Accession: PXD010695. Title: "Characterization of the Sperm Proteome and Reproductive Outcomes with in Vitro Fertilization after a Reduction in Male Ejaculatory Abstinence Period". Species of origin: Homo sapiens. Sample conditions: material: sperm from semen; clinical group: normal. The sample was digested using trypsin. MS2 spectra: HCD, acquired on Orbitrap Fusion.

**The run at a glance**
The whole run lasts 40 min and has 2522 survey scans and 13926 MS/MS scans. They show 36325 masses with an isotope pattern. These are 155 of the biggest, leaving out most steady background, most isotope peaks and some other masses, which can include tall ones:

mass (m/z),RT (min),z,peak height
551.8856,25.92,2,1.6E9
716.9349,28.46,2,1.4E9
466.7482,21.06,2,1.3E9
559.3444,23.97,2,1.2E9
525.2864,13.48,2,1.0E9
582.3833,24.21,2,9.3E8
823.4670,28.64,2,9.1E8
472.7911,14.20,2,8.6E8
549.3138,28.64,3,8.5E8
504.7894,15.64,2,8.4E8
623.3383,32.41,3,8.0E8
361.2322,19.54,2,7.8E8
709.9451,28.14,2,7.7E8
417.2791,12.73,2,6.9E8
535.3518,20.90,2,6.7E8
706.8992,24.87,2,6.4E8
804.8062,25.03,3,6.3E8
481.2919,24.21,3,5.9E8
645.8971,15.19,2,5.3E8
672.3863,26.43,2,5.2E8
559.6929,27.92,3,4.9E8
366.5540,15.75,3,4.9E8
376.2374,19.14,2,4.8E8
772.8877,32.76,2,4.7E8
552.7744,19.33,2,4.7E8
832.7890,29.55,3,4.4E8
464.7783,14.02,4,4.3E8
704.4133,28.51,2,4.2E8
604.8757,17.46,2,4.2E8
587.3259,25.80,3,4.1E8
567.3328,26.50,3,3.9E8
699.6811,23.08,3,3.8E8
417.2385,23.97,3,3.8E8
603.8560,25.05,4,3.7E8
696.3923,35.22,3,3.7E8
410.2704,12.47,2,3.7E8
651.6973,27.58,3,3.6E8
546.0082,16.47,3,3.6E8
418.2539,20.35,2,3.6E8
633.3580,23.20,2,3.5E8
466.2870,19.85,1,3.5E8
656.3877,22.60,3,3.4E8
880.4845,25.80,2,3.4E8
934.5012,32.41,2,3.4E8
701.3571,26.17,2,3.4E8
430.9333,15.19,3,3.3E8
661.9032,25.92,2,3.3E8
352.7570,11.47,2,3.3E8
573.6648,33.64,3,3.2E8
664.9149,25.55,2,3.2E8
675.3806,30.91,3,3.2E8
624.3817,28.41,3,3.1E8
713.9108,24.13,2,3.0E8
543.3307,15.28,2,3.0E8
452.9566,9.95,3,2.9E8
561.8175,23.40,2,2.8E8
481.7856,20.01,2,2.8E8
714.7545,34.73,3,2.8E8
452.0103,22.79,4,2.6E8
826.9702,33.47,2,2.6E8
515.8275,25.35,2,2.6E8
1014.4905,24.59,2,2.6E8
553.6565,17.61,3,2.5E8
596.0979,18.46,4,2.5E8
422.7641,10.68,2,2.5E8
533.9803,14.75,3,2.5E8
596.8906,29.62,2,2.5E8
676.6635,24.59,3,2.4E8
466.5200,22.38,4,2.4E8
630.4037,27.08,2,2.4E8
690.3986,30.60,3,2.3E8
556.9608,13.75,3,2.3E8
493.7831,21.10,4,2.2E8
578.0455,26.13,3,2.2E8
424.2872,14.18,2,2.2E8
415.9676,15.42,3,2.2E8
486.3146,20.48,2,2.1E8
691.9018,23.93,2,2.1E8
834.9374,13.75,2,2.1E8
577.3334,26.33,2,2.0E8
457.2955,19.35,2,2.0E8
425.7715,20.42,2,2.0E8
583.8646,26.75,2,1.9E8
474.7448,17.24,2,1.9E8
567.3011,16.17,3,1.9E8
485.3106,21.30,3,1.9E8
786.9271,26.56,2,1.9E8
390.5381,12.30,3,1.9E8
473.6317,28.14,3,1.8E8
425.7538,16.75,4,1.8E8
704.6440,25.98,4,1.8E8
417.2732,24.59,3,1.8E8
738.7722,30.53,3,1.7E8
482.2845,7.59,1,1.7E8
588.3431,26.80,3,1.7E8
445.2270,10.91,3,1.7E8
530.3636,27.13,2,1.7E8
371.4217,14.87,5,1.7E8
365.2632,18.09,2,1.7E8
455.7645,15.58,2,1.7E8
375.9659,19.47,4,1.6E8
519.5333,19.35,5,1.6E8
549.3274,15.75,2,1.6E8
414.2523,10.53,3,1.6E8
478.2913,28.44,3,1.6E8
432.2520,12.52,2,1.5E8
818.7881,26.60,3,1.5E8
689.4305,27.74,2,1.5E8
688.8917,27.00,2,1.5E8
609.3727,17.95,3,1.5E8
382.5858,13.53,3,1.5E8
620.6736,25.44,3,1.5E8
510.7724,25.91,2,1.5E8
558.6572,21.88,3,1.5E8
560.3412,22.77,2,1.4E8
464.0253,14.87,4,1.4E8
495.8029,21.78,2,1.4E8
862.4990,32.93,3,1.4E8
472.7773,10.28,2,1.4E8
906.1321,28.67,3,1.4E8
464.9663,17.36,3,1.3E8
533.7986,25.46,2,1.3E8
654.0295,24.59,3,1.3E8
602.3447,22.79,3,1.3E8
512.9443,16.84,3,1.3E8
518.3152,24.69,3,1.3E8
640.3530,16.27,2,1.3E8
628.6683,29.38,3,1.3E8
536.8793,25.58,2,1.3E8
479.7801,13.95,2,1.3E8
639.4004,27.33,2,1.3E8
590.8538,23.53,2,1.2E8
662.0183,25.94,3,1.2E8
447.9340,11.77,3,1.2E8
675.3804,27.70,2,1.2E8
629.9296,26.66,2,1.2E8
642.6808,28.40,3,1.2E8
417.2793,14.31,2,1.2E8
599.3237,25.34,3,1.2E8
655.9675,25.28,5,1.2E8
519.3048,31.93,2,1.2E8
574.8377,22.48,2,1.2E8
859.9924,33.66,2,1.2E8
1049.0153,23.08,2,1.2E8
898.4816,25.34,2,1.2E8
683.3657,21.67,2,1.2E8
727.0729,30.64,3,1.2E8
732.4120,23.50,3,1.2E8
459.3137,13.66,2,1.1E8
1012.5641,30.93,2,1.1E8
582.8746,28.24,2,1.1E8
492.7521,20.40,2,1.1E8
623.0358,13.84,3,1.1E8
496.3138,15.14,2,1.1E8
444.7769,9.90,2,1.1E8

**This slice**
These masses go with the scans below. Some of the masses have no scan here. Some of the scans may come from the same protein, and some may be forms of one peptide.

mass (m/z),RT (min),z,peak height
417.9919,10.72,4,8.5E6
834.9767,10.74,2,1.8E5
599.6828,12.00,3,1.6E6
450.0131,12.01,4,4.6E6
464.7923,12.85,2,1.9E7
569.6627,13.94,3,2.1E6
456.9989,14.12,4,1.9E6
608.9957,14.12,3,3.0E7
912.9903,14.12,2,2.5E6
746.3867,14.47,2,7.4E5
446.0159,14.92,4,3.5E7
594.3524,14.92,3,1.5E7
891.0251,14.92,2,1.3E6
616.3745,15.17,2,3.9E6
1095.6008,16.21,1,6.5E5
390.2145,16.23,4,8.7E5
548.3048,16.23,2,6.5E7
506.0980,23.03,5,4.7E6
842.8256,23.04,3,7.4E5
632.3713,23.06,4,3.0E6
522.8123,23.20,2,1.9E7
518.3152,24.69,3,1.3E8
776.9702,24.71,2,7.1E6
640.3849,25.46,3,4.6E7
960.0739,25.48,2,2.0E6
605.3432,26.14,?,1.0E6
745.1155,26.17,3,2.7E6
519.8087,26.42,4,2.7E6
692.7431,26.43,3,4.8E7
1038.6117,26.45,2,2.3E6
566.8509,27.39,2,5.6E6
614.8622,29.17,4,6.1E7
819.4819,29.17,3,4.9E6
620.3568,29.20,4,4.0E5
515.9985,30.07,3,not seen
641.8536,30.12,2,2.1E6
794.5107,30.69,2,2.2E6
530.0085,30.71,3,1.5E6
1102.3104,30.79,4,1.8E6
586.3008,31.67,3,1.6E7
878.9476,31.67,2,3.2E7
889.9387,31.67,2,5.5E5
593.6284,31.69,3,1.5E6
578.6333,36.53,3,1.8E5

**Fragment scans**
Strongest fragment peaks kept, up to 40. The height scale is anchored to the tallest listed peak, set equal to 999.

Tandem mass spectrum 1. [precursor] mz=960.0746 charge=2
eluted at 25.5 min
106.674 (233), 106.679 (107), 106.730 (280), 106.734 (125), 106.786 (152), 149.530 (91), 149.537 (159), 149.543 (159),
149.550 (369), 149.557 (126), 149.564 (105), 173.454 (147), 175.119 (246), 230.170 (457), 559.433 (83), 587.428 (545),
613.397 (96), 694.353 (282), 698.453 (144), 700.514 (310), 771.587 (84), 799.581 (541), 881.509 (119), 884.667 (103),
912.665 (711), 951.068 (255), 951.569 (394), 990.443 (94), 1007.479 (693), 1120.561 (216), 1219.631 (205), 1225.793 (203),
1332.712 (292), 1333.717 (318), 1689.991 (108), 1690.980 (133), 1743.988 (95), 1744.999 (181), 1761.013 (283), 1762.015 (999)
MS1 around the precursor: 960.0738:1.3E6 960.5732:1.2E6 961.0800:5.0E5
Interpreted peaks:
175.119,y1
694.353,y6
1007.479,y9
1120.561,y10
1219.631,y11
1332.712,y12
587.428,b1
700.514,b2
799.581,b3
912.665,b4
1225.793,b7
613.397,b7^2
698.453,b9^2
559.433,a1
771.587,a3
884.667,a4
951.068,parent-H2O^2
230.170,whole tag
951.569,parent-H2O^2 iso1
1333.717,y12 iso1
Putative IDs:
* [TMT6plex]-K[TMT6plex]LVIPSELGYGER - 99%

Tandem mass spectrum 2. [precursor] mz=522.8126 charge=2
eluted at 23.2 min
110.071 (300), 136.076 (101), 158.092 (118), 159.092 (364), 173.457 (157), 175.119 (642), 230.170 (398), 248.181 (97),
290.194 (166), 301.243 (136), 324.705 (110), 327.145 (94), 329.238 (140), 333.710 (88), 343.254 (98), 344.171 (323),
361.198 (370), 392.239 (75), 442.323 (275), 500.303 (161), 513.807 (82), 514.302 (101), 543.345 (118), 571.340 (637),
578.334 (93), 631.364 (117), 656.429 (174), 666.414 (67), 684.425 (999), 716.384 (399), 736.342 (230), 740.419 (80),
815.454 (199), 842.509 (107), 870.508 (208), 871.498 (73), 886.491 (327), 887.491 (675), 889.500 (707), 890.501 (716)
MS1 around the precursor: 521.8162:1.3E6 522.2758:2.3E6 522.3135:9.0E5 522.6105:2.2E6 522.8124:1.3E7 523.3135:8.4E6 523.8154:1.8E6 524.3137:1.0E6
Interpreted peaks:
175.119,y1
361.198,y2
716.384,y6
329.238,b1
500.303,b3
571.340,b4
684.425,b5
870.508,b6
158.092,y1-NH3
344.171,y2-NH3
666.414,b5-H2O
301.243,a1
543.345,a4
656.429,a5
842.509,a6
513.807,parent-H2O^2
514.302,parent-NH3^2
159.092,immonium W
230.170,whole tag
Putative IDs:
* [TMT6plex]-VGNALWR - 99%

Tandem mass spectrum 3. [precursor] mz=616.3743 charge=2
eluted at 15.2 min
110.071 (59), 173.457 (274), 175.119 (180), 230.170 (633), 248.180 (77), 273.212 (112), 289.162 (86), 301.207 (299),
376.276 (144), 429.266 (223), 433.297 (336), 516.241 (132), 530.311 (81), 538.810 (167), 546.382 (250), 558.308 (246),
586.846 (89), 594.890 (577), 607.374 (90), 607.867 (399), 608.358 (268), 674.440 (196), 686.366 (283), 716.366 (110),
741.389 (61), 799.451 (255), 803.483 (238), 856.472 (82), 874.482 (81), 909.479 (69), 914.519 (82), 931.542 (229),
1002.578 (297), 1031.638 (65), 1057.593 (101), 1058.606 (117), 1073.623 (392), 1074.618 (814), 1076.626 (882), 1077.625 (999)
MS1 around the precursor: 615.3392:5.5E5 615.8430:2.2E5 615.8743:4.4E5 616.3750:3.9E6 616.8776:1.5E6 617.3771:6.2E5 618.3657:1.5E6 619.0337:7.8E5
Interpreted peaks:
376.276,y1
433.297,y2
546.382,y3
674.440,y4
803.483,y5
931.542,y6
301.207,b1
429.266,b2
558.308,b3
686.366,b4
799.451,b5
856.472,b6
914.519,y6-NH3
273.212,a1
530.311,a3
607.374,parent-H2O^2
607.867,parent-NH3^2
230.170,whole tag
Putative IDs:
* [TMT6plex]-AQEQLGK[TMT6plex] - 99%

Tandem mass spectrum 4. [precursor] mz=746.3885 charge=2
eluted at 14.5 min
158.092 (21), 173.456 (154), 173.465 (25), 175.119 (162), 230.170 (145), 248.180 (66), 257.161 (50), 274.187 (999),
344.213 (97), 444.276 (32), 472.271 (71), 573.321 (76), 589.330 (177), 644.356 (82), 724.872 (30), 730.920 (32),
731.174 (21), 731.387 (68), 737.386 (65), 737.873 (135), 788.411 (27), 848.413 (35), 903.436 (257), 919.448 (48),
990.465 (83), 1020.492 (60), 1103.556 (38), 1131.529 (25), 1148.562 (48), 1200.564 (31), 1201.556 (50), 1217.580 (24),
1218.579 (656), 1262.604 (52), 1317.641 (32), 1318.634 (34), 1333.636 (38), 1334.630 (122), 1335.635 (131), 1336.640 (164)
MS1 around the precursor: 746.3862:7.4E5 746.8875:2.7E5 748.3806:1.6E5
Interpreted peaks:
175.119,y1
274.187,y2
589.330,y5
848.413,y8
919.448,y9
1020.492,y10
1148.562,y11
344.213,b1
472.271,b2
573.321,b3
644.356,b4
731.387,b5
788.411,b6
903.436,b7
990.465,b8
1103.556,b9
1218.579,b10
1317.641,b11
158.092,y1-NH3
257.161,y2-NH3
1131.529,y11-NH3
1200.564,b10-H2O
1201.556,b10-NH3
444.276,a2
737.873,parent-NH3^2
230.170,whole tag
1318.634,b11 iso1
Putative IDs:
* [TMT6plex]-NQTASGDSLDVR - 99%

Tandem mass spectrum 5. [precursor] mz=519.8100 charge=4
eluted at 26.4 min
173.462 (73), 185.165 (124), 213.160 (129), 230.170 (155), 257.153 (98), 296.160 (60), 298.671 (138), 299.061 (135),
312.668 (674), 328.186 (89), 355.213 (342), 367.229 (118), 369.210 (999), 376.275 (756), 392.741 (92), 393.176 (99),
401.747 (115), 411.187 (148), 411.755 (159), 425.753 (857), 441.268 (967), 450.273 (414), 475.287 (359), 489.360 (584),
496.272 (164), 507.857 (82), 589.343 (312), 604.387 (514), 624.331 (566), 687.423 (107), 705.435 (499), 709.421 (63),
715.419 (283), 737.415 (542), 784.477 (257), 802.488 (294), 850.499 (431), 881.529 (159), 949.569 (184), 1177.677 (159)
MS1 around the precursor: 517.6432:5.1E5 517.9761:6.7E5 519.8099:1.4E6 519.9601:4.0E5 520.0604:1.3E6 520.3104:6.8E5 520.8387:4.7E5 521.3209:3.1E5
Interpreted peaks:
376.275,y1
489.360,y2
604.387,y3
705.435,y4
802.488,y5
401.747,y5^2
450.273,y6^2
367.229,b1
496.272,b2
624.331,b3
312.668,b3^2
737.415,b4
369.210,b4^2
850.499,b5
425.753,b5^2
949.569,b6
475.287,b6^2
1177.677,b8
589.343,b8^2
687.423,y4-H2O
784.477,y5-H2O
392.741,y5-H2O^2
881.529,y6-H2O
441.268,y6-H2O^2
709.421,a4
185.165,int. LV-CO
213.160,int. LV
296.160,int. PPT
328.186,int. VLD
411.187,int. DPPT
230.170,whole tag
Putative IDs:
* [TMT6plex]-HEQILVLDPPTDLK[TMT6plex] - 99%

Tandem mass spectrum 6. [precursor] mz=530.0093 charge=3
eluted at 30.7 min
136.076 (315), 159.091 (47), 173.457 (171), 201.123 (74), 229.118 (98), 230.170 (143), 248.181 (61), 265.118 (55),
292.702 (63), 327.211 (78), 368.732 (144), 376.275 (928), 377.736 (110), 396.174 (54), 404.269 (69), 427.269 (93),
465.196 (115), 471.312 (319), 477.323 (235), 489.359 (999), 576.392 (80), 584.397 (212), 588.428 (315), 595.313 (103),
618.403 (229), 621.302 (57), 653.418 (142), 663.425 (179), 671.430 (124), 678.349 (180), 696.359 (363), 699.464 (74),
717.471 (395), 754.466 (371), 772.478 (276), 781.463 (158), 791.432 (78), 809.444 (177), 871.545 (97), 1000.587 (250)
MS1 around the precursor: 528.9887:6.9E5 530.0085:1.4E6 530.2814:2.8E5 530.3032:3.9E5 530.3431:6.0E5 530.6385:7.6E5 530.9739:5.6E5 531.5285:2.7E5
Interpreted peaks:
376.275,y1
489.359,y2
588.428,y3
717.471,y4
471.312,b3
584.397,b4
671.430,b5
772.478,b6
871.545,b7
1000.587,b8
699.464,y4-H2O
653.418,b5-H2O
754.466,b6-H2O
201.123,int. IS
229.118,int. VE
230.170,whole tag
Putative IDs:
* [TMT6plex]-AGIISTVEVLK[TMT6plex] - 99%

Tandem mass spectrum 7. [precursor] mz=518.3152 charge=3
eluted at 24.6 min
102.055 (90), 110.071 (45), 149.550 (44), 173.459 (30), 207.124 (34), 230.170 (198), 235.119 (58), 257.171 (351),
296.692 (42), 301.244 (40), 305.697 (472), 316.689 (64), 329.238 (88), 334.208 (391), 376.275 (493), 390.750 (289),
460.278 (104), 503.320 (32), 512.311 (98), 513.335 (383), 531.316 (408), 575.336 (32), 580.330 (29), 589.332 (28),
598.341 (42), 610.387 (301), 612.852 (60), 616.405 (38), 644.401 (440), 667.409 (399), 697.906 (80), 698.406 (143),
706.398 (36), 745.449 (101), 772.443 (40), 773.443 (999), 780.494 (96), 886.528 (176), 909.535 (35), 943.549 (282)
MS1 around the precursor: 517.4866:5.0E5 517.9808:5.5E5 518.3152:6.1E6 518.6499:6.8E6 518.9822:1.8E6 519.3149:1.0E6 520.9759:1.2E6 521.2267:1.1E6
Interpreted peaks:
376.275,y1
513.335,y2
257.171,y2^2
610.387,y3
305.697,y3^2
667.409,y4
334.208,y4^2
780.494,y5
390.750,y5^2
909.535,y6
612.852,y9^2
329.238,b1
460.278,b2
531.316,b3
644.401,b4
773.443,b5
886.528,b6
943.549,b7
589.332,b9^2
580.330,b9-H2O^2
301.244,a1
503.320,a3
616.405,a4
745.449,a5
512.311,parent-H2O^3
207.124,int. PH-CO
235.119,int. PH
102.055,immonium E
110.071,immonium H
230.170,whole tag
Putative IDs:
* [TMT6plex]-VMALELGPHK[TMT6plex] - 99%

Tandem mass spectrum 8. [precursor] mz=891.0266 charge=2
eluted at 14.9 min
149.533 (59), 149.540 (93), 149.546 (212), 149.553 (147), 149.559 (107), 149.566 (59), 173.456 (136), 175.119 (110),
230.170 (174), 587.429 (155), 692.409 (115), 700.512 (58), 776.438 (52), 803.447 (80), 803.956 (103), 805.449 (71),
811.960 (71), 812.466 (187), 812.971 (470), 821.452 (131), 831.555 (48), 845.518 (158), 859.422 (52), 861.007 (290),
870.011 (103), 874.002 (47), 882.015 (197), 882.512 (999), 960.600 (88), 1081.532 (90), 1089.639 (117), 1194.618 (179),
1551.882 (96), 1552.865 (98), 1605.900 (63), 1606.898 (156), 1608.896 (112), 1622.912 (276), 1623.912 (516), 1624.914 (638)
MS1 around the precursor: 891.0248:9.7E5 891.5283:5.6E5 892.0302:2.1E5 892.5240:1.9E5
Interpreted peaks:
175.119,y1
692.409,y3
821.452,y4
1081.532,y6
1194.618,y7
587.429,b1
700.512,b2
831.555,b3
960.600,b4
1089.639,b5
803.447,y4-H2O
882.015,parent-H2O^2
882.512,parent-NH3^2
230.170,whole tag
Putative IDs:
* [TMT6plex]-K[TMT6plex]LMEEC[Carbamidomethyl]K[TMT6plex]R - 99%

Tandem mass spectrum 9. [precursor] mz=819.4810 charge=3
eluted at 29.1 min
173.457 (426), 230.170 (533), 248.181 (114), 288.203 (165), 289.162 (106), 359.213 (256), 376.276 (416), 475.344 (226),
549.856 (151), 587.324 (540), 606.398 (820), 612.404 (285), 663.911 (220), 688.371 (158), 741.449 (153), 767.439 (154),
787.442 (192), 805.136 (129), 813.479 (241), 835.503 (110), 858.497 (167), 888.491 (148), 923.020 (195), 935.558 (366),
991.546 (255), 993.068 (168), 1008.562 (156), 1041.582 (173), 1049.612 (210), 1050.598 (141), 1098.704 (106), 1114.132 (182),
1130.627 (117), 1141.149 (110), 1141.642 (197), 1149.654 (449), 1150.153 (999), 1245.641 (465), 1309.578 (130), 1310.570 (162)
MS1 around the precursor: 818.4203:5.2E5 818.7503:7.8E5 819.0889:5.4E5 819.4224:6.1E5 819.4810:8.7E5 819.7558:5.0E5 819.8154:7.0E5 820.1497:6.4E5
Interpreted peaks:
376.276,y1
475.344,y2
612.404,y3
741.449,y4
1098.704,y5
549.856,y5^2
606.398,y6^2
663.911,y7^2
835.503,y10^2
935.558,y12^2
993.068,y13^2
1049.612,y14^2
359.213,b1
587.324,b3
688.371,b4
787.442,b5
888.491,b6
1245.641,b9
858.497,b11^2
923.020,b12^2
991.546,b13^2
813.479,parent-H2O^3
230.170,whole tag
Putative IDs:
* [TMT6plex]-ELDTVTLEDIK[TMT6plex]EHVK[TMT6plex] - 99%

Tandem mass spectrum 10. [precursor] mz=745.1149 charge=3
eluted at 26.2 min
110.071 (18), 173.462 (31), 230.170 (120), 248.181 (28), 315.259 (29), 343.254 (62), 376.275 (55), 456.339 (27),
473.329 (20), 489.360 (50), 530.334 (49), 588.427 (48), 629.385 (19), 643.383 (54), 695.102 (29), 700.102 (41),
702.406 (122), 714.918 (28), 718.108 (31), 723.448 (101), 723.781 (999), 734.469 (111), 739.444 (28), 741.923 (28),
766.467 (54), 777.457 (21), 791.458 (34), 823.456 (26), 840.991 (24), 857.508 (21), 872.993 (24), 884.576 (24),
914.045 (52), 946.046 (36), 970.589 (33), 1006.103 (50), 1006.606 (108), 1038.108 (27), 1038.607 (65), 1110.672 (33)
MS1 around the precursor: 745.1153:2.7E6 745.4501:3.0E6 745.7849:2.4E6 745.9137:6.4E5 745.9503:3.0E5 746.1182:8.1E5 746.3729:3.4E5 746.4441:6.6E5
Interpreted peaks:
376.275,y1
489.360,y2
588.427,y3
766.467,y9^2
946.046,y12^2
343.254,b1
456.339,b2
702.406,b4
530.334,b5^2
643.383,b7^2
823.456,b10^2
872.993,b11^2
884.576,y6-CH4SO
1110.672,y8-CH4SO
734.469,y9-CH4SO^2
914.045,y12-CH4SO^2
315.259,a1
723.781,parent-CH4SO^3
739.444,parent-NH3^3
230.170,whole tag
Putative IDs:
* [TMT6plex]-ILMDK[TMT6plex]PEM[Oxidation]NVVLK[TMT6plex] - 99%

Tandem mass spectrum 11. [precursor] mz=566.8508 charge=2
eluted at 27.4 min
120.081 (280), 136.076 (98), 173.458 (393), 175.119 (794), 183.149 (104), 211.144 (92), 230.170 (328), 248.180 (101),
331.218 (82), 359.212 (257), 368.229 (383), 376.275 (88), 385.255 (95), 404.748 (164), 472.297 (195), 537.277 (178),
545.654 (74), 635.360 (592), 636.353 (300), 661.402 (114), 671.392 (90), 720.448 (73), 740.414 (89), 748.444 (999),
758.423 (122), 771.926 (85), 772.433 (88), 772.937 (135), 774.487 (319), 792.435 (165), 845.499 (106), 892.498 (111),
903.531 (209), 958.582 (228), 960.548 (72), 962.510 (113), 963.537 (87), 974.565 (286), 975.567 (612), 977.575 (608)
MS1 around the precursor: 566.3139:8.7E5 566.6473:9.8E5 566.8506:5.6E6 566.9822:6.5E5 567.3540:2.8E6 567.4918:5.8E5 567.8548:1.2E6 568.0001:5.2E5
Interpreted peaks:
175.119,y1
385.255,y3
661.402,y5
774.487,y6
359.212,b1
472.297,b2
635.360,b3
748.444,b4
845.499,b5
958.582,b6
368.229,y3-NH3
331.218,a1
720.448,a4
183.149,int. LP-CO
211.144,int. LP
136.076,immonium Y
230.170,whole tag
Putative IDs:
* [TMT6plex]-EIYLPIR - 99%

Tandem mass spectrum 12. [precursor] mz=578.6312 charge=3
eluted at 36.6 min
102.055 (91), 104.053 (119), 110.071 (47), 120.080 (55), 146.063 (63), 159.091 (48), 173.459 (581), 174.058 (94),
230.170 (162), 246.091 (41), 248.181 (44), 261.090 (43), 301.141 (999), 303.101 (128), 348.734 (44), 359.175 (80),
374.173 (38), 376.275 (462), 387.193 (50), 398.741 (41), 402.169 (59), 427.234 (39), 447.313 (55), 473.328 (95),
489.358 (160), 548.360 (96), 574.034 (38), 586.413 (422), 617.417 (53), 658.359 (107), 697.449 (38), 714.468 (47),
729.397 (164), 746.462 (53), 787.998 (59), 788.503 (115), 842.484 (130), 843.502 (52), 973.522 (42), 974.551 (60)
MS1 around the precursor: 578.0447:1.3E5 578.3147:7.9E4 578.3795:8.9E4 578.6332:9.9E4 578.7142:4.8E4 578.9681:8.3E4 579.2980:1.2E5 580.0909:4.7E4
Interpreted peaks:
376.275,y1
489.358,y2
586.413,y3
714.468,y4
974.551,y6
174.058,b1
303.101,b2
402.169,b3
697.449,y4-NH3
146.063,a1
374.173,a3
359.175,int. MNL
102.055,immonium E
104.053,immonium M
230.170,whole tag
Putative IDs:
* [Acetyl]-MEVMNLMEQPIK[TMT6plex] - 95%

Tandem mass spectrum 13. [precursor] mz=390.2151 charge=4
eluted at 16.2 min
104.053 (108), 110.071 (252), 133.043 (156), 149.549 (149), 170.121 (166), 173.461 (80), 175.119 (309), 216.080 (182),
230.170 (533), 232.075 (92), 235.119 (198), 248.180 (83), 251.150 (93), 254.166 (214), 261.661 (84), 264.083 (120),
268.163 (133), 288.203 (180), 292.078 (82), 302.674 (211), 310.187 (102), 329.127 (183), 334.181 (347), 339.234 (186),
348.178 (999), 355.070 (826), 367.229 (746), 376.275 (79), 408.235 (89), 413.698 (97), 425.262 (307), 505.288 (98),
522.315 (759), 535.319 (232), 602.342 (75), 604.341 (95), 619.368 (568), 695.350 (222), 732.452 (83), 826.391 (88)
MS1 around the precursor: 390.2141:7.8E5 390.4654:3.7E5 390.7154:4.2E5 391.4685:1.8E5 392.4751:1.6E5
Interpreted peaks:
175.119,y1
288.203,y2
425.262,y3
522.315,y4
261.661,y4^2
619.368,y5
310.187,y5^2
732.452,y6
367.229,b1
535.319,b3
268.163,b3^2
695.350,b4
348.178,b4^2
826.391,b5
413.698,b5^2
408.235,y3-NH3
505.288,y4-NH3
602.342,y5-NH3
339.234,a1
232.075,int. AC[Carbamidomethyl]
235.119,int. PH
251.150,int. HL
264.083,int. C[Carbamidomethyl]M-CO
292.078,int. C[Carbamidomethyl]M
329.127,int. PAC[Carbamidomethyl]
104.053,immonium M
110.071,immonium H
133.043,immonium C(cam)
230.170,whole tag
Putative IDs:
* [TMT6plex]-HPAC[Carbamidomethyl]MLPPHLR - 99%

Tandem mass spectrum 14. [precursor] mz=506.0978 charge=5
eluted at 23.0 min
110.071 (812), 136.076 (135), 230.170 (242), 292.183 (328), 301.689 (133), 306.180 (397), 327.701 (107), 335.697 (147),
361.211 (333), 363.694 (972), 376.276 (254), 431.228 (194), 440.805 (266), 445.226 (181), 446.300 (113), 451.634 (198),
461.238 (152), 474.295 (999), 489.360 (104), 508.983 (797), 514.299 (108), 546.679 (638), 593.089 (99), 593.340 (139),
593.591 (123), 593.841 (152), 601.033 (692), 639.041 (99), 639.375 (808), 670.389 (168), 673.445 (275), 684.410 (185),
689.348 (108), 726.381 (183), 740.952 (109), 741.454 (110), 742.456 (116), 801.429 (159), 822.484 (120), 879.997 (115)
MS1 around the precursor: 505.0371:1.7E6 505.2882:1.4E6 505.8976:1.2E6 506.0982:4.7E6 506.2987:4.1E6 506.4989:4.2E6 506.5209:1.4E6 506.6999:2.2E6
Interpreted peaks:
376.276,y1
440.805,y3^2
451.634,y5^3
508.983,y7^3
546.679,y8^3
601.033,y9^3
639.375,y10^3
361.211,b1
474.295,b2
306.180,b3^2
726.381,b4
363.694,b4^2
445.226,b5^2
593.340,b3-H2O
446.300,a2
110.071,immonium H
136.076,immonium Y
230.170,whole tag
Putative IDs:
* [TMT6plex]-MLHDYIGDK[TMT6plex]DFK[TMT6plex]K[TMT6plex] - 99%

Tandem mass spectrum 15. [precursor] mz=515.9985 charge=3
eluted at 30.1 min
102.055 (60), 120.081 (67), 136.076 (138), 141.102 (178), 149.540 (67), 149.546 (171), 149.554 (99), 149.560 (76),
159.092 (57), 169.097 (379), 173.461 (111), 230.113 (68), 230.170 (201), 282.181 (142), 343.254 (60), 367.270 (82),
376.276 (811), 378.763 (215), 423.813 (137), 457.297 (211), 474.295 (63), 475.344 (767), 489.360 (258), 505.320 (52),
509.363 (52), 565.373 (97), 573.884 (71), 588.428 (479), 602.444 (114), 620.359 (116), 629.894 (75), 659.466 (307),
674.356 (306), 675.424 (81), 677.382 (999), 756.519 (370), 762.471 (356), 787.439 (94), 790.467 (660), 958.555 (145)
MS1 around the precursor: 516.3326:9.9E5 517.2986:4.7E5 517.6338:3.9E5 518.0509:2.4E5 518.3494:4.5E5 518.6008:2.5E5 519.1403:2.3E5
Interpreted peaks:
376.276,y1
475.344,y2
588.428,y3
659.466,y4
756.519,y5
378.763,y5^2
343.254,b1
457.297,b2
620.359,b3
677.382,b4
790.467,b5
958.555,b7
762.471,a5
141.102,int. PA-CO
169.097,int. PA
282.181,int. IPA
136.076,immonium Y
230.170,whole tag
Putative IDs:
* [TMT6plex]-LNYGIPAIVK[TMT6plex] - 99%

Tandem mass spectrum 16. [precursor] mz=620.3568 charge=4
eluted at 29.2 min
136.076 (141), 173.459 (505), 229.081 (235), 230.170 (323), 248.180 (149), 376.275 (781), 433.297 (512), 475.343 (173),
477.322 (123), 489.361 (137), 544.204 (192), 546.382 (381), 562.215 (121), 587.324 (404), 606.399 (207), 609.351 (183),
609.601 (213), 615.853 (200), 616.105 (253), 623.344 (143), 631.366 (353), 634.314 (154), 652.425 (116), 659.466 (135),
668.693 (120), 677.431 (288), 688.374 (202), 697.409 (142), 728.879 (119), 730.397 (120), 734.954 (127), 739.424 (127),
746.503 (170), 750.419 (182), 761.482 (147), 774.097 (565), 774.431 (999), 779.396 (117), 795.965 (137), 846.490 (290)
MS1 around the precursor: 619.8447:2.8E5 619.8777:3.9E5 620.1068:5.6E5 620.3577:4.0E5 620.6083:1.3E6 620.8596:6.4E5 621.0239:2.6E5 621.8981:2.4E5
Against scan 9, the neutral mass is about 21.98 Da heavier. Shared peaks include that scan's b3, b4, y1, y2 and y6^2. Shifted by that mass, divided by the ion's charge: that scan's y10^2 to 846.490.
Interpreted peaks:
376.275,y1
475.343,y2
606.399,y6^2
739.424,y8^2
795.965,y9^2
846.490,y10^2
631.366,y12^3
587.324,b3
688.374,b4
668.693,b13^3
615.853,parent-H2O^4
616.105,parent-NH3^4
230.170,whole tag
Putative IDs:
* [TMT6plex]-ELDTVTLEDIK[TMT6plex]EHVK[TMT6plex] with a sodium ion in place of a proton (+21.982 Da) (unlocalised) - 90%

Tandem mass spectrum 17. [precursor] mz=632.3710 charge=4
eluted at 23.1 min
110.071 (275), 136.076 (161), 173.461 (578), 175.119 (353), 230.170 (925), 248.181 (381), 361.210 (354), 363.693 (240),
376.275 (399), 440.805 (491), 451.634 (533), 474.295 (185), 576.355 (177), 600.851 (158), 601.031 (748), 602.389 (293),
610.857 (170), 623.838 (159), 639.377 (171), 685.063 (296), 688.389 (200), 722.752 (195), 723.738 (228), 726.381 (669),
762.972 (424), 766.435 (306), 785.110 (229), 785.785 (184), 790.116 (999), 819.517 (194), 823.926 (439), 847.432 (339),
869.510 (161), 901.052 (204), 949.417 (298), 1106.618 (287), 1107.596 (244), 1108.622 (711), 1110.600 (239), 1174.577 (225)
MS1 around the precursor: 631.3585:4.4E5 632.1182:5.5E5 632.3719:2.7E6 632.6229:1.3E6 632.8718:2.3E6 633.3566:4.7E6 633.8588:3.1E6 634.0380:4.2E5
Same neutral mass as scan 14, in a different charge state and at about the same time. Recurring here: that scan's b2, b4, b4^2, y1, y3^2, y5^3, y9^3 and y10^3.
Interpreted peaks:
376.275,y1
440.805,y3^2
451.634,y5^3
762.972,y7^2
819.517,y8^2
901.052,y9^2
601.031,y9^3
639.377,y10^3
685.063,y11^3
722.752,y12^3
361.210,b1
474.295,b2
726.381,b4
363.693,b4^2
1174.577,b8
823.926,b10^2
110.071,immonium H
136.076,immonium Y
230.170,whole tag
Putative IDs:
* [TMT6plex]-MLHDYIGDK[TMT6plex]DFK[TMT6plex]K[TMT6plex] - 99%

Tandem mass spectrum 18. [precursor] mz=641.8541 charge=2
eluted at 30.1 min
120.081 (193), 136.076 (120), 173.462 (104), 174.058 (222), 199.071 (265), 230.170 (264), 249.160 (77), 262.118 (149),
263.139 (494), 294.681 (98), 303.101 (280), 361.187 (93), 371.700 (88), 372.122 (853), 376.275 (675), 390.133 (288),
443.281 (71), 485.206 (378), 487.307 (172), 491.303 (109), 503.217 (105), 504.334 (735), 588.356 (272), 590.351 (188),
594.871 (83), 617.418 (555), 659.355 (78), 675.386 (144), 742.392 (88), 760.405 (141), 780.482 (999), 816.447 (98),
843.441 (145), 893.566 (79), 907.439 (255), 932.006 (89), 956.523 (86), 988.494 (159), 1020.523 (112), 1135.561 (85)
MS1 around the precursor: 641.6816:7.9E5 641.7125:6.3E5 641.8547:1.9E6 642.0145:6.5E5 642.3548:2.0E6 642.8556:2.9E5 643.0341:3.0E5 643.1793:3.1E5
Interpreted peaks:
376.275,y1
504.334,y2
617.418,y3
780.482,y4
893.566,y5
174.058,b1
303.101,b2
390.133,b3
503.217,b4
487.307,y2-NH3
372.122,b3-H2O
485.206,b4-H2O
136.076,immonium Y
230.170,whole tag
Putative IDs:
* [Acetyl]-MESIYLQK[TMT6plex] - 90%

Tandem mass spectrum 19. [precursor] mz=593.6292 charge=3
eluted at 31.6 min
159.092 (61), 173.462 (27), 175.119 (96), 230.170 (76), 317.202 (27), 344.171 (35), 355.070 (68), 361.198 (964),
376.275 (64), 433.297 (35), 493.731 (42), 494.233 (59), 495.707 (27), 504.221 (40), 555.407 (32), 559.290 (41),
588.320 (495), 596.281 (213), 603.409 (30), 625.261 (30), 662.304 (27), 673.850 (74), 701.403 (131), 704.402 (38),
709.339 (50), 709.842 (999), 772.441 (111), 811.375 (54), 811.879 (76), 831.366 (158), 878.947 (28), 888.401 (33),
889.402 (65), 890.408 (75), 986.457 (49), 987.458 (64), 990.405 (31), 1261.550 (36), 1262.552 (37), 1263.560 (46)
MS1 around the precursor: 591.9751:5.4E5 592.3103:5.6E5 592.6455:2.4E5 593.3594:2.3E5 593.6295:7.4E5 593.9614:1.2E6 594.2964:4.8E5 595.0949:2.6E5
Interpreted peaks:
175.119,y1
361.198,y2
662.304,y4
504.221,y7^2
596.281,y9^2
317.202,b1
588.320,b4
701.403,b5
772.441,b6
344.171,y2-NH3
990.405,y7-NH3
495.707,y7-NH3^2
159.092,immonium W
230.170,whole tag
Putative IDs:
* [TMT6plex]-SVGDLAPPEWDWR + a sodium ion in place of a proton (+21.982 Da) (site open) - 90%

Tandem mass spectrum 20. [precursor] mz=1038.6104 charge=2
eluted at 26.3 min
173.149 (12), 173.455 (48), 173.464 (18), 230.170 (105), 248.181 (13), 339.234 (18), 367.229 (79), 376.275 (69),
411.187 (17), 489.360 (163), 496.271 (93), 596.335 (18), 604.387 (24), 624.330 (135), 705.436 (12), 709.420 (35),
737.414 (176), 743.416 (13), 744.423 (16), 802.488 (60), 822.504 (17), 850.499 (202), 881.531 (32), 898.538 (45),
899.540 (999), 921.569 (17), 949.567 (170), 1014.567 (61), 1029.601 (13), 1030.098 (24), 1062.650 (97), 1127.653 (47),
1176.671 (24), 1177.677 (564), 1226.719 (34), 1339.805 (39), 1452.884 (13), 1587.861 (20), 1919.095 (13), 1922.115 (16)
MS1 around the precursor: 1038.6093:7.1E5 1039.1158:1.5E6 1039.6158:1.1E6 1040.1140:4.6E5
Same neutral mass as scan 5, in a different charge state and at about the same time. Recurring here: scan 5's b5, b6, b8, y1, y2, y3, y4 and y5.
Interpreted peaks:
376.275,y1
489.360,y2
604.387,y3
705.436,y4
802.488,y5
899.540,y6
1014.567,y7
1127.653,y8
1226.719,y9
1339.805,y10
1452.884,y11
367.229,b1
496.271,b2
624.330,b3
737.414,b4
850.499,b5
949.567,b6
1062.650,b7
1177.677,b8
1587.861,b12
881.531,y6-H2O
339.234,a1
596.335,a3
709.420,a4
822.504,a5
921.569,a6
1029.601,parent-H2O^2
1030.098,parent-NH3^2
411.187,int. DPPT
230.170,whole tag
Putative IDs:
* [TMT6plex]-HEQILVLDPPTDLK[TMT6plex] - 99%

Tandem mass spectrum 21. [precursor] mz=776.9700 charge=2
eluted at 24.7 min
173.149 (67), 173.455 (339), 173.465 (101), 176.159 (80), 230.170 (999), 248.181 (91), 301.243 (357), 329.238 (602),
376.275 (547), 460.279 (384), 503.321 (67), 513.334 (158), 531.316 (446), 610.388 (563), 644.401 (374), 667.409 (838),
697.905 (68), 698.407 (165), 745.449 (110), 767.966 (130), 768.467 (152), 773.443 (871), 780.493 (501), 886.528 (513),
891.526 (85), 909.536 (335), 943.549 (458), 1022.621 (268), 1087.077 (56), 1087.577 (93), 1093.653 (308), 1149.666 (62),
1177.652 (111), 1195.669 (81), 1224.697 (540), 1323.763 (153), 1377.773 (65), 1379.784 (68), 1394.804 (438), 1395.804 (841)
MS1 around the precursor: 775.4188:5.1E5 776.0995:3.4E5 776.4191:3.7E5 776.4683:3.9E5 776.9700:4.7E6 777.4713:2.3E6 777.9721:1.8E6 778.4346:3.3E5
The same neutral mass as scan 7, in a different charge state and at about the same time. Shared peaks include that scan's b6, b7, y1, y2, y3, y4, y5 and y6.
Interpreted peaks:
376.275,y1
513.334,y2
610.388,y3
667.409,y4
780.493,y5
909.536,y6
1022.621,y7
1093.653,y8
1224.697,y9
329.238,b1
460.279,b2
531.316,b3
644.401,b4
773.443,b5
886.528,b6
943.549,b7
1177.652,b9
891.526,y6-H2O
301.243,a1
503.321,a3
745.449,a5
1149.666,a9
767.966,parent-H2O^2
230.170,whole tag
768.467,parent-H2O^2 iso1
Putative IDs:
* [TMT6plex]-VMALELGPHK[TMT6plex] - 99%

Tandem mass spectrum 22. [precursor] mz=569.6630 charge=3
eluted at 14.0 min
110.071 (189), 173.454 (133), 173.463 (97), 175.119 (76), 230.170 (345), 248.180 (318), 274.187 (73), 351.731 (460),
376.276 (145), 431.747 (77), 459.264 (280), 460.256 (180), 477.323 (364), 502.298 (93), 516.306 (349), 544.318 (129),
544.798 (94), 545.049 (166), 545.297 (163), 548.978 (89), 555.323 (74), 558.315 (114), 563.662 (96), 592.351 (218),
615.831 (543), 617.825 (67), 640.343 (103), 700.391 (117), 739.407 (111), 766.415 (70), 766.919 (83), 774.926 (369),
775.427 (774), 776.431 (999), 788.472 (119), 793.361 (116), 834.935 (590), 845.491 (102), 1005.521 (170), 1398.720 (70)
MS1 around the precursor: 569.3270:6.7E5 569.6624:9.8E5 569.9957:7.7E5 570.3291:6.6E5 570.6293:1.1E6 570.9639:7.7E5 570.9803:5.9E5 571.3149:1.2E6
Interpreted peaks:
376.276,y1
477.323,y2
592.351,y3
788.472,y5
845.491,y6
1005.521,y7
351.731,b2^2
431.747,b3^2
460.256,b4^2
558.315,b6^2
615.831,b7^2
563.662,parent-H2O^3
230.170,whole tag
Putative IDs:
* [TMT6plex]-K[TMT6plex]DC[Carbamidomethyl]GPVDTK[TMT6plex] - 99%

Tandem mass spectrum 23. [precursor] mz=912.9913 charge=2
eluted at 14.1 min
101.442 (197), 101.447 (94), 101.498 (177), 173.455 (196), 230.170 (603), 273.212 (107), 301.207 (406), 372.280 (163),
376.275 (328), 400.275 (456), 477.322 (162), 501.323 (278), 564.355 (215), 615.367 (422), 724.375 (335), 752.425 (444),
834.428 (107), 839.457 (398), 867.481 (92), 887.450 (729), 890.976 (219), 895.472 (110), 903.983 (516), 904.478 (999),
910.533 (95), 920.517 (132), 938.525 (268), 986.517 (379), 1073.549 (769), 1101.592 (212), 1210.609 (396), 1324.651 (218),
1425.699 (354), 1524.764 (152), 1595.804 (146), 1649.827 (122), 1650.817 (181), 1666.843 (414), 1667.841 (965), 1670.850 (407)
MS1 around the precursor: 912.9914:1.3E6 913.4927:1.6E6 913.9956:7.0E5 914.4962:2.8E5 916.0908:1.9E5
Interpreted peaks:
376.275,y1
477.322,y2
564.355,y3
887.450,y5
986.517,y6
1073.549,y7
1210.609,y8
1324.651,y9
1425.699,y10
1524.764,y11
301.207,b1
400.275,b2
501.323,b3
615.367,b4
752.425,b5
839.457,b6
938.525,b7
1101.592,b8
920.517,b7-H2O
273.212,a1
372.280,a2
910.533,a7
903.983,parent-H2O^2
904.478,parent-NH3^2
230.170,whole tag
Putative IDs:
* [TMT6plex]-AVTNHSVYC[Carbamidomethyl]STK[TMT6plex] - 99%

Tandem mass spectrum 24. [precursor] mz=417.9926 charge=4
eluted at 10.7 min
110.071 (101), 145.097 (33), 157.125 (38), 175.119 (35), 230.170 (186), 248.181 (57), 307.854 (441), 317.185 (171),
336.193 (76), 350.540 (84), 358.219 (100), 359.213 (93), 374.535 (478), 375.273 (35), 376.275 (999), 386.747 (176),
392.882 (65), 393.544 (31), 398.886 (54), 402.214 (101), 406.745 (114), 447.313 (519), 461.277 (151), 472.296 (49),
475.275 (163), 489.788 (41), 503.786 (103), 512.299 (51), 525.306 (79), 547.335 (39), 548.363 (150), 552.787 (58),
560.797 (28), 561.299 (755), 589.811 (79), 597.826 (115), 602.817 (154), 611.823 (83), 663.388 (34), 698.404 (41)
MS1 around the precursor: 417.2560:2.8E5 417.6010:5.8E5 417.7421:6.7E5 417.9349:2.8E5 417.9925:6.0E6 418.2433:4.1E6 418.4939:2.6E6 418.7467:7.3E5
Interpreted peaks:
376.275,y1
447.313,y2
548.363,y3
663.388,y4
359.213,b1
472.296,b2
358.219,b4^2
406.745,b5^2
475.275,b6^2
317.185,b6^3
503.786,b7^2
336.193,b7^3
561.299,b8^2
374.535,b8^3
611.823,b9^2
698.404,b4-NH3
552.787,b8-NH3^2
602.817,b9-H2O^2
110.071,immonium H
230.170,whole tag
Putative IDs:
* [TMT6plex]-ELSRPHGDTAK[TMT6plex] - 99%

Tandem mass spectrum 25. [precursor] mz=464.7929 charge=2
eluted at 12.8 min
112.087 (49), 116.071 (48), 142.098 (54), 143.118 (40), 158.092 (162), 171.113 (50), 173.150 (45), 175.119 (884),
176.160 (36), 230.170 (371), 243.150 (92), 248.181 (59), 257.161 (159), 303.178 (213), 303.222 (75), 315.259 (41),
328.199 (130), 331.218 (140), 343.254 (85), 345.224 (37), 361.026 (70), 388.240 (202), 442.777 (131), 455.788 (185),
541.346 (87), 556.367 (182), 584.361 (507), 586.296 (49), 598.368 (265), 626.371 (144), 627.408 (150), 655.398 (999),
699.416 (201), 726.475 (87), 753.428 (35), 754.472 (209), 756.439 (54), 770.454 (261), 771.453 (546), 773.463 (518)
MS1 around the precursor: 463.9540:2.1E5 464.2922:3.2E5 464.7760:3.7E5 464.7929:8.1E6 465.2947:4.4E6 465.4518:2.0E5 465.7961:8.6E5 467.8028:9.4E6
Interpreted peaks:
175.119,y1
345.224,y3
541.346,y5
598.368,y6
331.218,b1
388.240,b2
584.361,b4
655.398,b5
754.472,b6
158.092,y1-NH3
257.161,y2-NH3
328.199,y3-NH3
303.222,a1
556.367,a4
627.408,a5
726.475,a6
455.788,parent-H2O^2
143.118,int. VA-CO
171.113,int. VA
112.087,immonium R-NH3
230.170,whole tag
Putative IDs:
* [TMT6plex]-TGPVAVR - 98%

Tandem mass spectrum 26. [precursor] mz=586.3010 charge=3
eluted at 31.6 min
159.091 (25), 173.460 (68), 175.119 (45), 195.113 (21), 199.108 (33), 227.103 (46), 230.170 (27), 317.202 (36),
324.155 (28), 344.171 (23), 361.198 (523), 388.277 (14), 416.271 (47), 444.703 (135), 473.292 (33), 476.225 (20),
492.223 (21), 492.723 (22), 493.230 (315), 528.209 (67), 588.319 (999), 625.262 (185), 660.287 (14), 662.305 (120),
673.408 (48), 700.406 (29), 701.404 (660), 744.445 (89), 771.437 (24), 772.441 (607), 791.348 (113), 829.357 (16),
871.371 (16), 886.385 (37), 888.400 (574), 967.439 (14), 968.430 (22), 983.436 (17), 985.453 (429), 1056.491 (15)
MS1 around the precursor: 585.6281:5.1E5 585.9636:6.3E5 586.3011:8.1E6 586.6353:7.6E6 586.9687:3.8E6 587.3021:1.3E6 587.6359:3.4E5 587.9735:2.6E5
Compared with scan 19, this peptide measures about 21.98 Da lighter. Shared peaks include that scan's b1, b4, b5, b6, y1, y2 and y4. Moved by the same mass, divided by the ion's charge: that scan's y7^2 to 493.230.
Interpreted peaks:
175.119,y1
361.198,y2
476.225,y3
662.305,y4
791.348,y5
888.400,y6
444.703,y6^2
985.453,y7
493.230,y7^2
1056.491,y8
317.202,b1
416.271,b2
473.292,b3
588.319,b4
701.404,b5
772.441,b6
344.171,y2-NH3
871.371,y6-NH3
967.439,y7-H2O
968.430,y7-NH3
388.277,a2
673.408,a5
744.445,a6
195.113,int. PP
199.108,int. PE-CO
227.103,int. PE
324.155,int. PPE
528.209,int. PEWD
625.262,int. PPEWD
159.091,immonium W
230.170,whole tag
Putative IDs:
* [TMT6plex]-SVGDLAPPEWDWR - 99%

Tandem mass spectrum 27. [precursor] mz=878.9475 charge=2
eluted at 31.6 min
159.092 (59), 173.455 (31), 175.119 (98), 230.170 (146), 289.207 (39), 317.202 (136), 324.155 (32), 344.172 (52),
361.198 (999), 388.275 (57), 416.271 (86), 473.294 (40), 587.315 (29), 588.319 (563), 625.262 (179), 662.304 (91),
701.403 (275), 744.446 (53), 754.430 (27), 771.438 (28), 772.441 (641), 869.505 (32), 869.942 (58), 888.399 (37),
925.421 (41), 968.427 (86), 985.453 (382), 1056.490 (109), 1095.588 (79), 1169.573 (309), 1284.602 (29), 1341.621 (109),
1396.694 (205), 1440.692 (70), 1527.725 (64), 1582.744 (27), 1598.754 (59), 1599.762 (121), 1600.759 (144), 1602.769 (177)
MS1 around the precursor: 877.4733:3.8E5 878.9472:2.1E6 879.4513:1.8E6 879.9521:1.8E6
Same neutral mass as scan 26, in a different charge state and at about the same time. The peaks in common include that scan's b5, b6, y1, y2, y4, y6, y7 and y8.
Interpreted peaks:
175.119,y1
361.198,y2
662.304,y4
888.399,y6
985.453,y7
1056.490,y8
1169.573,y9
1284.602,y10
1341.621,y11
1440.692,y12
317.202,b1
416.271,b2
473.294,b3
588.319,b4
701.403,b5
772.441,b6
1095.588,b9
1396.694,b11
344.172,y2-NH3
968.427,y7-NH3
754.430,b6-H2O
289.207,a1
388.275,a2
744.446,a6
869.942,parent-H2O^2
324.155,int. PPE
625.262,int. PPEWD
159.092,immonium W
230.170,whole tag
Putative IDs:
* [TMT6plex]-SVGDLAPPEWDWR - 99%

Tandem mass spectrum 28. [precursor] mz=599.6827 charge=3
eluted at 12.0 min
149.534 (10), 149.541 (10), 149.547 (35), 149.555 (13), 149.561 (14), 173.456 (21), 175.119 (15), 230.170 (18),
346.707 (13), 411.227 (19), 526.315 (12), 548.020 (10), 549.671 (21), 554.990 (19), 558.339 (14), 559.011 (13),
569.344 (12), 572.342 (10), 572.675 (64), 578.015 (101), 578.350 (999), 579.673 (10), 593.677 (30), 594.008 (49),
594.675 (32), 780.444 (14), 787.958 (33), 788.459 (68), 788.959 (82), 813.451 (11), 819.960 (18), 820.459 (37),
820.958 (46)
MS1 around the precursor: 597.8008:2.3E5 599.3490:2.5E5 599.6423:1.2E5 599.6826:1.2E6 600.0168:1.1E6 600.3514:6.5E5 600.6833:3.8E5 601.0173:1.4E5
Interpreted peaks:
175.119,y1
346.707,y3^2
411.227,y4^2
578.350,parent-CH4SO^3
593.677,parent-H2O^3
594.008,parent-NH3^3
230.170,whole tag
Putative IDs:
* [TMT6plex]-K[TMT6plex]LM[Oxidation]EEC[Carbamidomethyl]K[TMT6plex]R - 90%

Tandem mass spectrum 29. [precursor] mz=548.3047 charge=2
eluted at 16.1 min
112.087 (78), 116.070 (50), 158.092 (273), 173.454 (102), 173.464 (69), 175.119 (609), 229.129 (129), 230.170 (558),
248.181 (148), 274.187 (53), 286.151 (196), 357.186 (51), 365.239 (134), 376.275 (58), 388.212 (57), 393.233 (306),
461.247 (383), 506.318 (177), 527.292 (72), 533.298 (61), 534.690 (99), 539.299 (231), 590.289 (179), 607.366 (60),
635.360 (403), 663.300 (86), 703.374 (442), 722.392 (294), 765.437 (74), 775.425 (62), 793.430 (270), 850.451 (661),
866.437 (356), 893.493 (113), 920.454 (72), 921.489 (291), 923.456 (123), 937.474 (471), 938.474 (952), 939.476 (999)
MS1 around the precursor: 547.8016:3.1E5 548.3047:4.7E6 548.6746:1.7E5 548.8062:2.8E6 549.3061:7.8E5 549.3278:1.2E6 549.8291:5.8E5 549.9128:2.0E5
Interpreted peaks:
175.119,y1
461.247,y5
590.289,y6
703.374,y7
393.233,b1
506.318,b2
635.360,b3
722.392,b4
793.430,b5
850.451,b6
921.489,b7
158.092,y1-NH3
229.129,y2-NH3
286.151,y3-NH3
357.186,y4-NH3
775.425,b5-H2O
365.239,a1
607.366,a3
765.437,a5
893.493,a7
539.299,parent-H2O^2
112.087,immonium R-NH3
230.170,whole tag
Putative IDs:
* [TMT6plex]-YLESAGAR - 99%

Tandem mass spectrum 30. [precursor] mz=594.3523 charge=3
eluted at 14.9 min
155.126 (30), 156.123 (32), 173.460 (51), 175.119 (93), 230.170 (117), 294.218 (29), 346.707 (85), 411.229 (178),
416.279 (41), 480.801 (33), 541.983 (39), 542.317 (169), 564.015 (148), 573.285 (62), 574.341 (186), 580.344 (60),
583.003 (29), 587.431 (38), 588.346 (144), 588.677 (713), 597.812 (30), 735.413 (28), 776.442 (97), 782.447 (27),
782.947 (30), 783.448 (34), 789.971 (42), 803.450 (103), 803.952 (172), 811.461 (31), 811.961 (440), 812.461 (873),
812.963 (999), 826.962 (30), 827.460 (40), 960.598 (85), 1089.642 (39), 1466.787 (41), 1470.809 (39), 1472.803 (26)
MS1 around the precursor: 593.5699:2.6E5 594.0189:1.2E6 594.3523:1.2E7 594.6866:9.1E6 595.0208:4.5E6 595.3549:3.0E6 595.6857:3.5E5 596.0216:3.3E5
The same neutral mass as scan 8, at another charge and at about the same time. Recurring here: that scan's b1, b4, b5 and y1.
Interpreted peaks:
175.119,y1
346.707,y3^2
411.229,y4^2
597.812,y7^2
587.431,b1
294.218,b1^2
416.279,b3^2
960.598,b4
480.801,b4^2
1089.642,b5
588.346,parent-H2O^3
588.677,parent-NH3^3
230.170,whole tag
Putative IDs:
* [TMT6plex]-K[TMT6plex]LMEEC[Carbamidomethyl]K[TMT6plex]R - 99%

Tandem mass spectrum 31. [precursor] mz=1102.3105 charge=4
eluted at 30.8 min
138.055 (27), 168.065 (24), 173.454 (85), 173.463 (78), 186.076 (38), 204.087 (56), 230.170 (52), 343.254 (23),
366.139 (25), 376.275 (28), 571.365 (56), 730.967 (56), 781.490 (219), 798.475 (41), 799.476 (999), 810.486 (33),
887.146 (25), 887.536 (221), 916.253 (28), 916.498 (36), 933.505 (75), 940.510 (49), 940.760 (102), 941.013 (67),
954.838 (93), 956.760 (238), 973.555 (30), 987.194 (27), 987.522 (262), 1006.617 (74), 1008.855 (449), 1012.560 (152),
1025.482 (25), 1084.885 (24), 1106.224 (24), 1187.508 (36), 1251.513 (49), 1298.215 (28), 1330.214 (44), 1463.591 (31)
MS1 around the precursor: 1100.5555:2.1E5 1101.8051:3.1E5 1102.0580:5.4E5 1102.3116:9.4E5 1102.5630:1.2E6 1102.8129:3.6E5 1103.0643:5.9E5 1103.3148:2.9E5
Interpreted peaks: none made
Putative IDs: none found

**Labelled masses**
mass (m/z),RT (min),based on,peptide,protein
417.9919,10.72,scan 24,[TMT6plex]-ELSRPHGDTAK[TMT6plex],GGH
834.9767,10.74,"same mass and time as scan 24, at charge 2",[TMT6plex]-ELSRPHGDTAK[TMT6plex],GGH
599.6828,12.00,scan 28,[TMT6plex]-K[TMT6plex]LM[Oxidation]EEC[Carbamidomethyl]K[TMT6plex]R,VAPA
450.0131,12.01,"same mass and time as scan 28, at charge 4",[TMT6plex]-K[TMT6plex]LM[Oxidation]EEC[Carbamidomethyl]K[TMT6plex]R,VAPA
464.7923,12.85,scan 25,[TMT6plex]-TGPVAVR,NUP205
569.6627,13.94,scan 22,[TMT6plex]-K[TMT6plex]DC[Carbamidomethyl]GPVDTK[TMT6plex],CTSF
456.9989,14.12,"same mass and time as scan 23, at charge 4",[TMT6plex]-AVTNHSVYC[Carbamidomethyl]STK[TMT6plex],DCXR
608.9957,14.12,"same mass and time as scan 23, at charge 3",[TMT6plex]-AVTNHSVYC[Carbamidomethyl]STK[TMT6plex],DCXR
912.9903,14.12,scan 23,[TMT6plex]-AVTNHSVYC[Carbamidomethyl]STK[TMT6plex],DCXR
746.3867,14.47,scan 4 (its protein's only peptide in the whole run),[TMT6plex]-NQTASGDSLDVR,KIF2B (rests on one peptide)
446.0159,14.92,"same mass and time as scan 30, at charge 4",[TMT6plex]-K[TMT6plex]LMEEC[Carbamidomethyl]K[TMT6plex]R,VAPA
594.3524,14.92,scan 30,[TMT6plex]-K[TMT6plex]LMEEC[Carbamidomethyl]K[TMT6plex]R,VAPA
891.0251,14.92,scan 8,[TMT6plex]-K[TMT6plex]LMEEC[Carbamidomethyl]K[TMT6plex]R,VAPA
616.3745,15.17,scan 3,[TMT6plex]-AQEQLGK[TMT6plex],DYDC1
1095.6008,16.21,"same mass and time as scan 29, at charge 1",[TMT6plex]-YLESAGAR,GGH
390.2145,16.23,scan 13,[TMT6plex]-HPAC[Carbamidomethyl]MLPPHLR,LAMA5
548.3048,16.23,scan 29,[TMT6plex]-YLESAGAR,GGH
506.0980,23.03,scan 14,[TMT6plex]-MLHDYIGDK[TMT6plex]DFK[TMT6plex]K[TMT6plex],NPEPPS (or a close relative)
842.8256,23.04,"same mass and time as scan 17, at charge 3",[TMT6plex]-MLHDYIGDK[TMT6plex]DFK[TMT6plex]K[TMT6plex],NPEPPS (or a close relative)
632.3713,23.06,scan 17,[TMT6plex]-MLHDYIGDK[TMT6plex]DFK[TMT6plex]K[TMT6plex],NPEPPS (or a close relative)
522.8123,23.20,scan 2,[TMT6plex]-VGNALWR,NUP205
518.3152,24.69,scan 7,[TMT6plex]-VMALELGPHK[TMT6plex],DCXR
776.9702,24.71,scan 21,[TMT6plex]-VMALELGPHK[TMT6plex],DCXR
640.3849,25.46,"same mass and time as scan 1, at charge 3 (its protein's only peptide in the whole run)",[TMT6plex]-K[TMT6plex]LVIPSELGYGER,FKBP2 (rests on one peptide)
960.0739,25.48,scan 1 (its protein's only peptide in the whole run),[TMT6plex]-K[TMT6plex]LVIPSELGYGER,FKBP2 (rests on one peptide)
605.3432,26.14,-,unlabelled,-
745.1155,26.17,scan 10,[TMT6plex]-ILMDK[TMT6plex]PEM[Oxidation]NVVLK[TMT6plex],NPEPPS
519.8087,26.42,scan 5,[TMT6plex]-HEQILVLDPPTDLK[TMT6plex],VAPA
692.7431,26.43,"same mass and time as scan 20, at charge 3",[TMT6plex]-HEQILVLDPPTDLK[TMT6plex],VAPA
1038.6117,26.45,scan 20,[TMT6plex]-HEQILVLDPPTDLK[TMT6plex],VAPA
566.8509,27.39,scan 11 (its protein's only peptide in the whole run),[TMT6plex]-EIYLPIR,HSDL1 (rests on one peptide)
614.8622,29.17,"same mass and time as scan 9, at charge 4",[TMT6plex]-ELDTVTLEDIK[TMT6plex]EHVK[TMT6plex],PSMD3
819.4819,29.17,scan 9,[TMT6plex]-ELDTVTLEDIK[TMT6plex]EHVK[TMT6plex],PSMD3
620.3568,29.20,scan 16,[TMT6plex]-ELDTVTLEDIK[TMT6plex]EHVK[TMT6plex] with a sodium ion in place of a proton (+21.982 Da); the site is not settled,PSMD3
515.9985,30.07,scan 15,[TMT6plex]-LNYGIPAIVK[TMT6plex],JUP
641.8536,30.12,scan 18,[Acetyl]-MESIYLQK[TMT6plex],DYDC1
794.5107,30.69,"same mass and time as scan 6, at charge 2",[TMT6plex]-AGIISTVEVLK[TMT6plex],NPEPPS
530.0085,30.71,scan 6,[TMT6plex]-AGIISTVEVLK[TMT6plex],NPEPPS
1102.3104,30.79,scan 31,unlabelled,-
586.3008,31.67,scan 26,[TMT6plex]-SVGDLAPPEWDWR,CTSF
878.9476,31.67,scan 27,[TMT6plex]-SVGDLAPPEWDWR,CTSF
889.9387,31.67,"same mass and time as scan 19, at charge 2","[TMT6plex]-SVGDLAPPEWDWR plus a sodium ion in place of a proton (+21.982 Da), site not determined",CTSF
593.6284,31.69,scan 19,"[TMT6plex]-SVGDLAPPEWDWR and a sodium ion in place of a proton (+21.982 Da), position not fixed by the fragments",CTSF
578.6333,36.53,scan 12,[Acetyl]-MEVMNLMEQPIK[TMT6plex],JUP

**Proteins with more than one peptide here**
- Scans 2 and 25: 2 peptides of Nuclear pore complex protein Nup205 (NUP205, Q92621). These scans cover residues 24-30 and 1048-1054 of its 2012 residues.
- Scans 3 and 18: 2 peptides of DPY30 domain-containing protein 1 (DYDC1, Q8WWB3). These scans cover residues 1-8 and 108-114 of its 177 residues.
- Scans 5, 8, 20, 28 and 30: 2 peptides of Vesicle-associated membrane protein-associated protein A (VAPA, Q9P0L0). These scans cover residues 11-24 and 174-181 of its 249 residues.
- Scans 6, 10, 14 and 17: 3 peptides of Puromycin-sensitive aminopeptidase (NPEPPS, P55786). These scans cover residues 447-459, 559-571 and 628-638 of its 919 residues. 1 of the peptides could also come from a close relative.
- Scans 7, 21 and 23: 2 peptides of L-xylulose reductase (DCXR, Q7Z4W1). These scans cover residues 142-153 and 162-171 of its 244 residues.
- Scans 12 and 15: 2 peptides of Junction plakoglobin (JUP, P14923). These scans cover residues 1-12 and 478-487 of its 745 residues.
- Scans 19, 22, 26 and 27: 2 peptides of Cathepsin F (CTSF, Q9UBX1). These scans cover residues 122-130 and 266-278 of its 484 residues.
- Scans 24 and 29: 2 peptides of Gamma-glutamyl hydrolase (GGH, Q92820). These scans cover residues 22-32 and 63-70 of its 318 residues.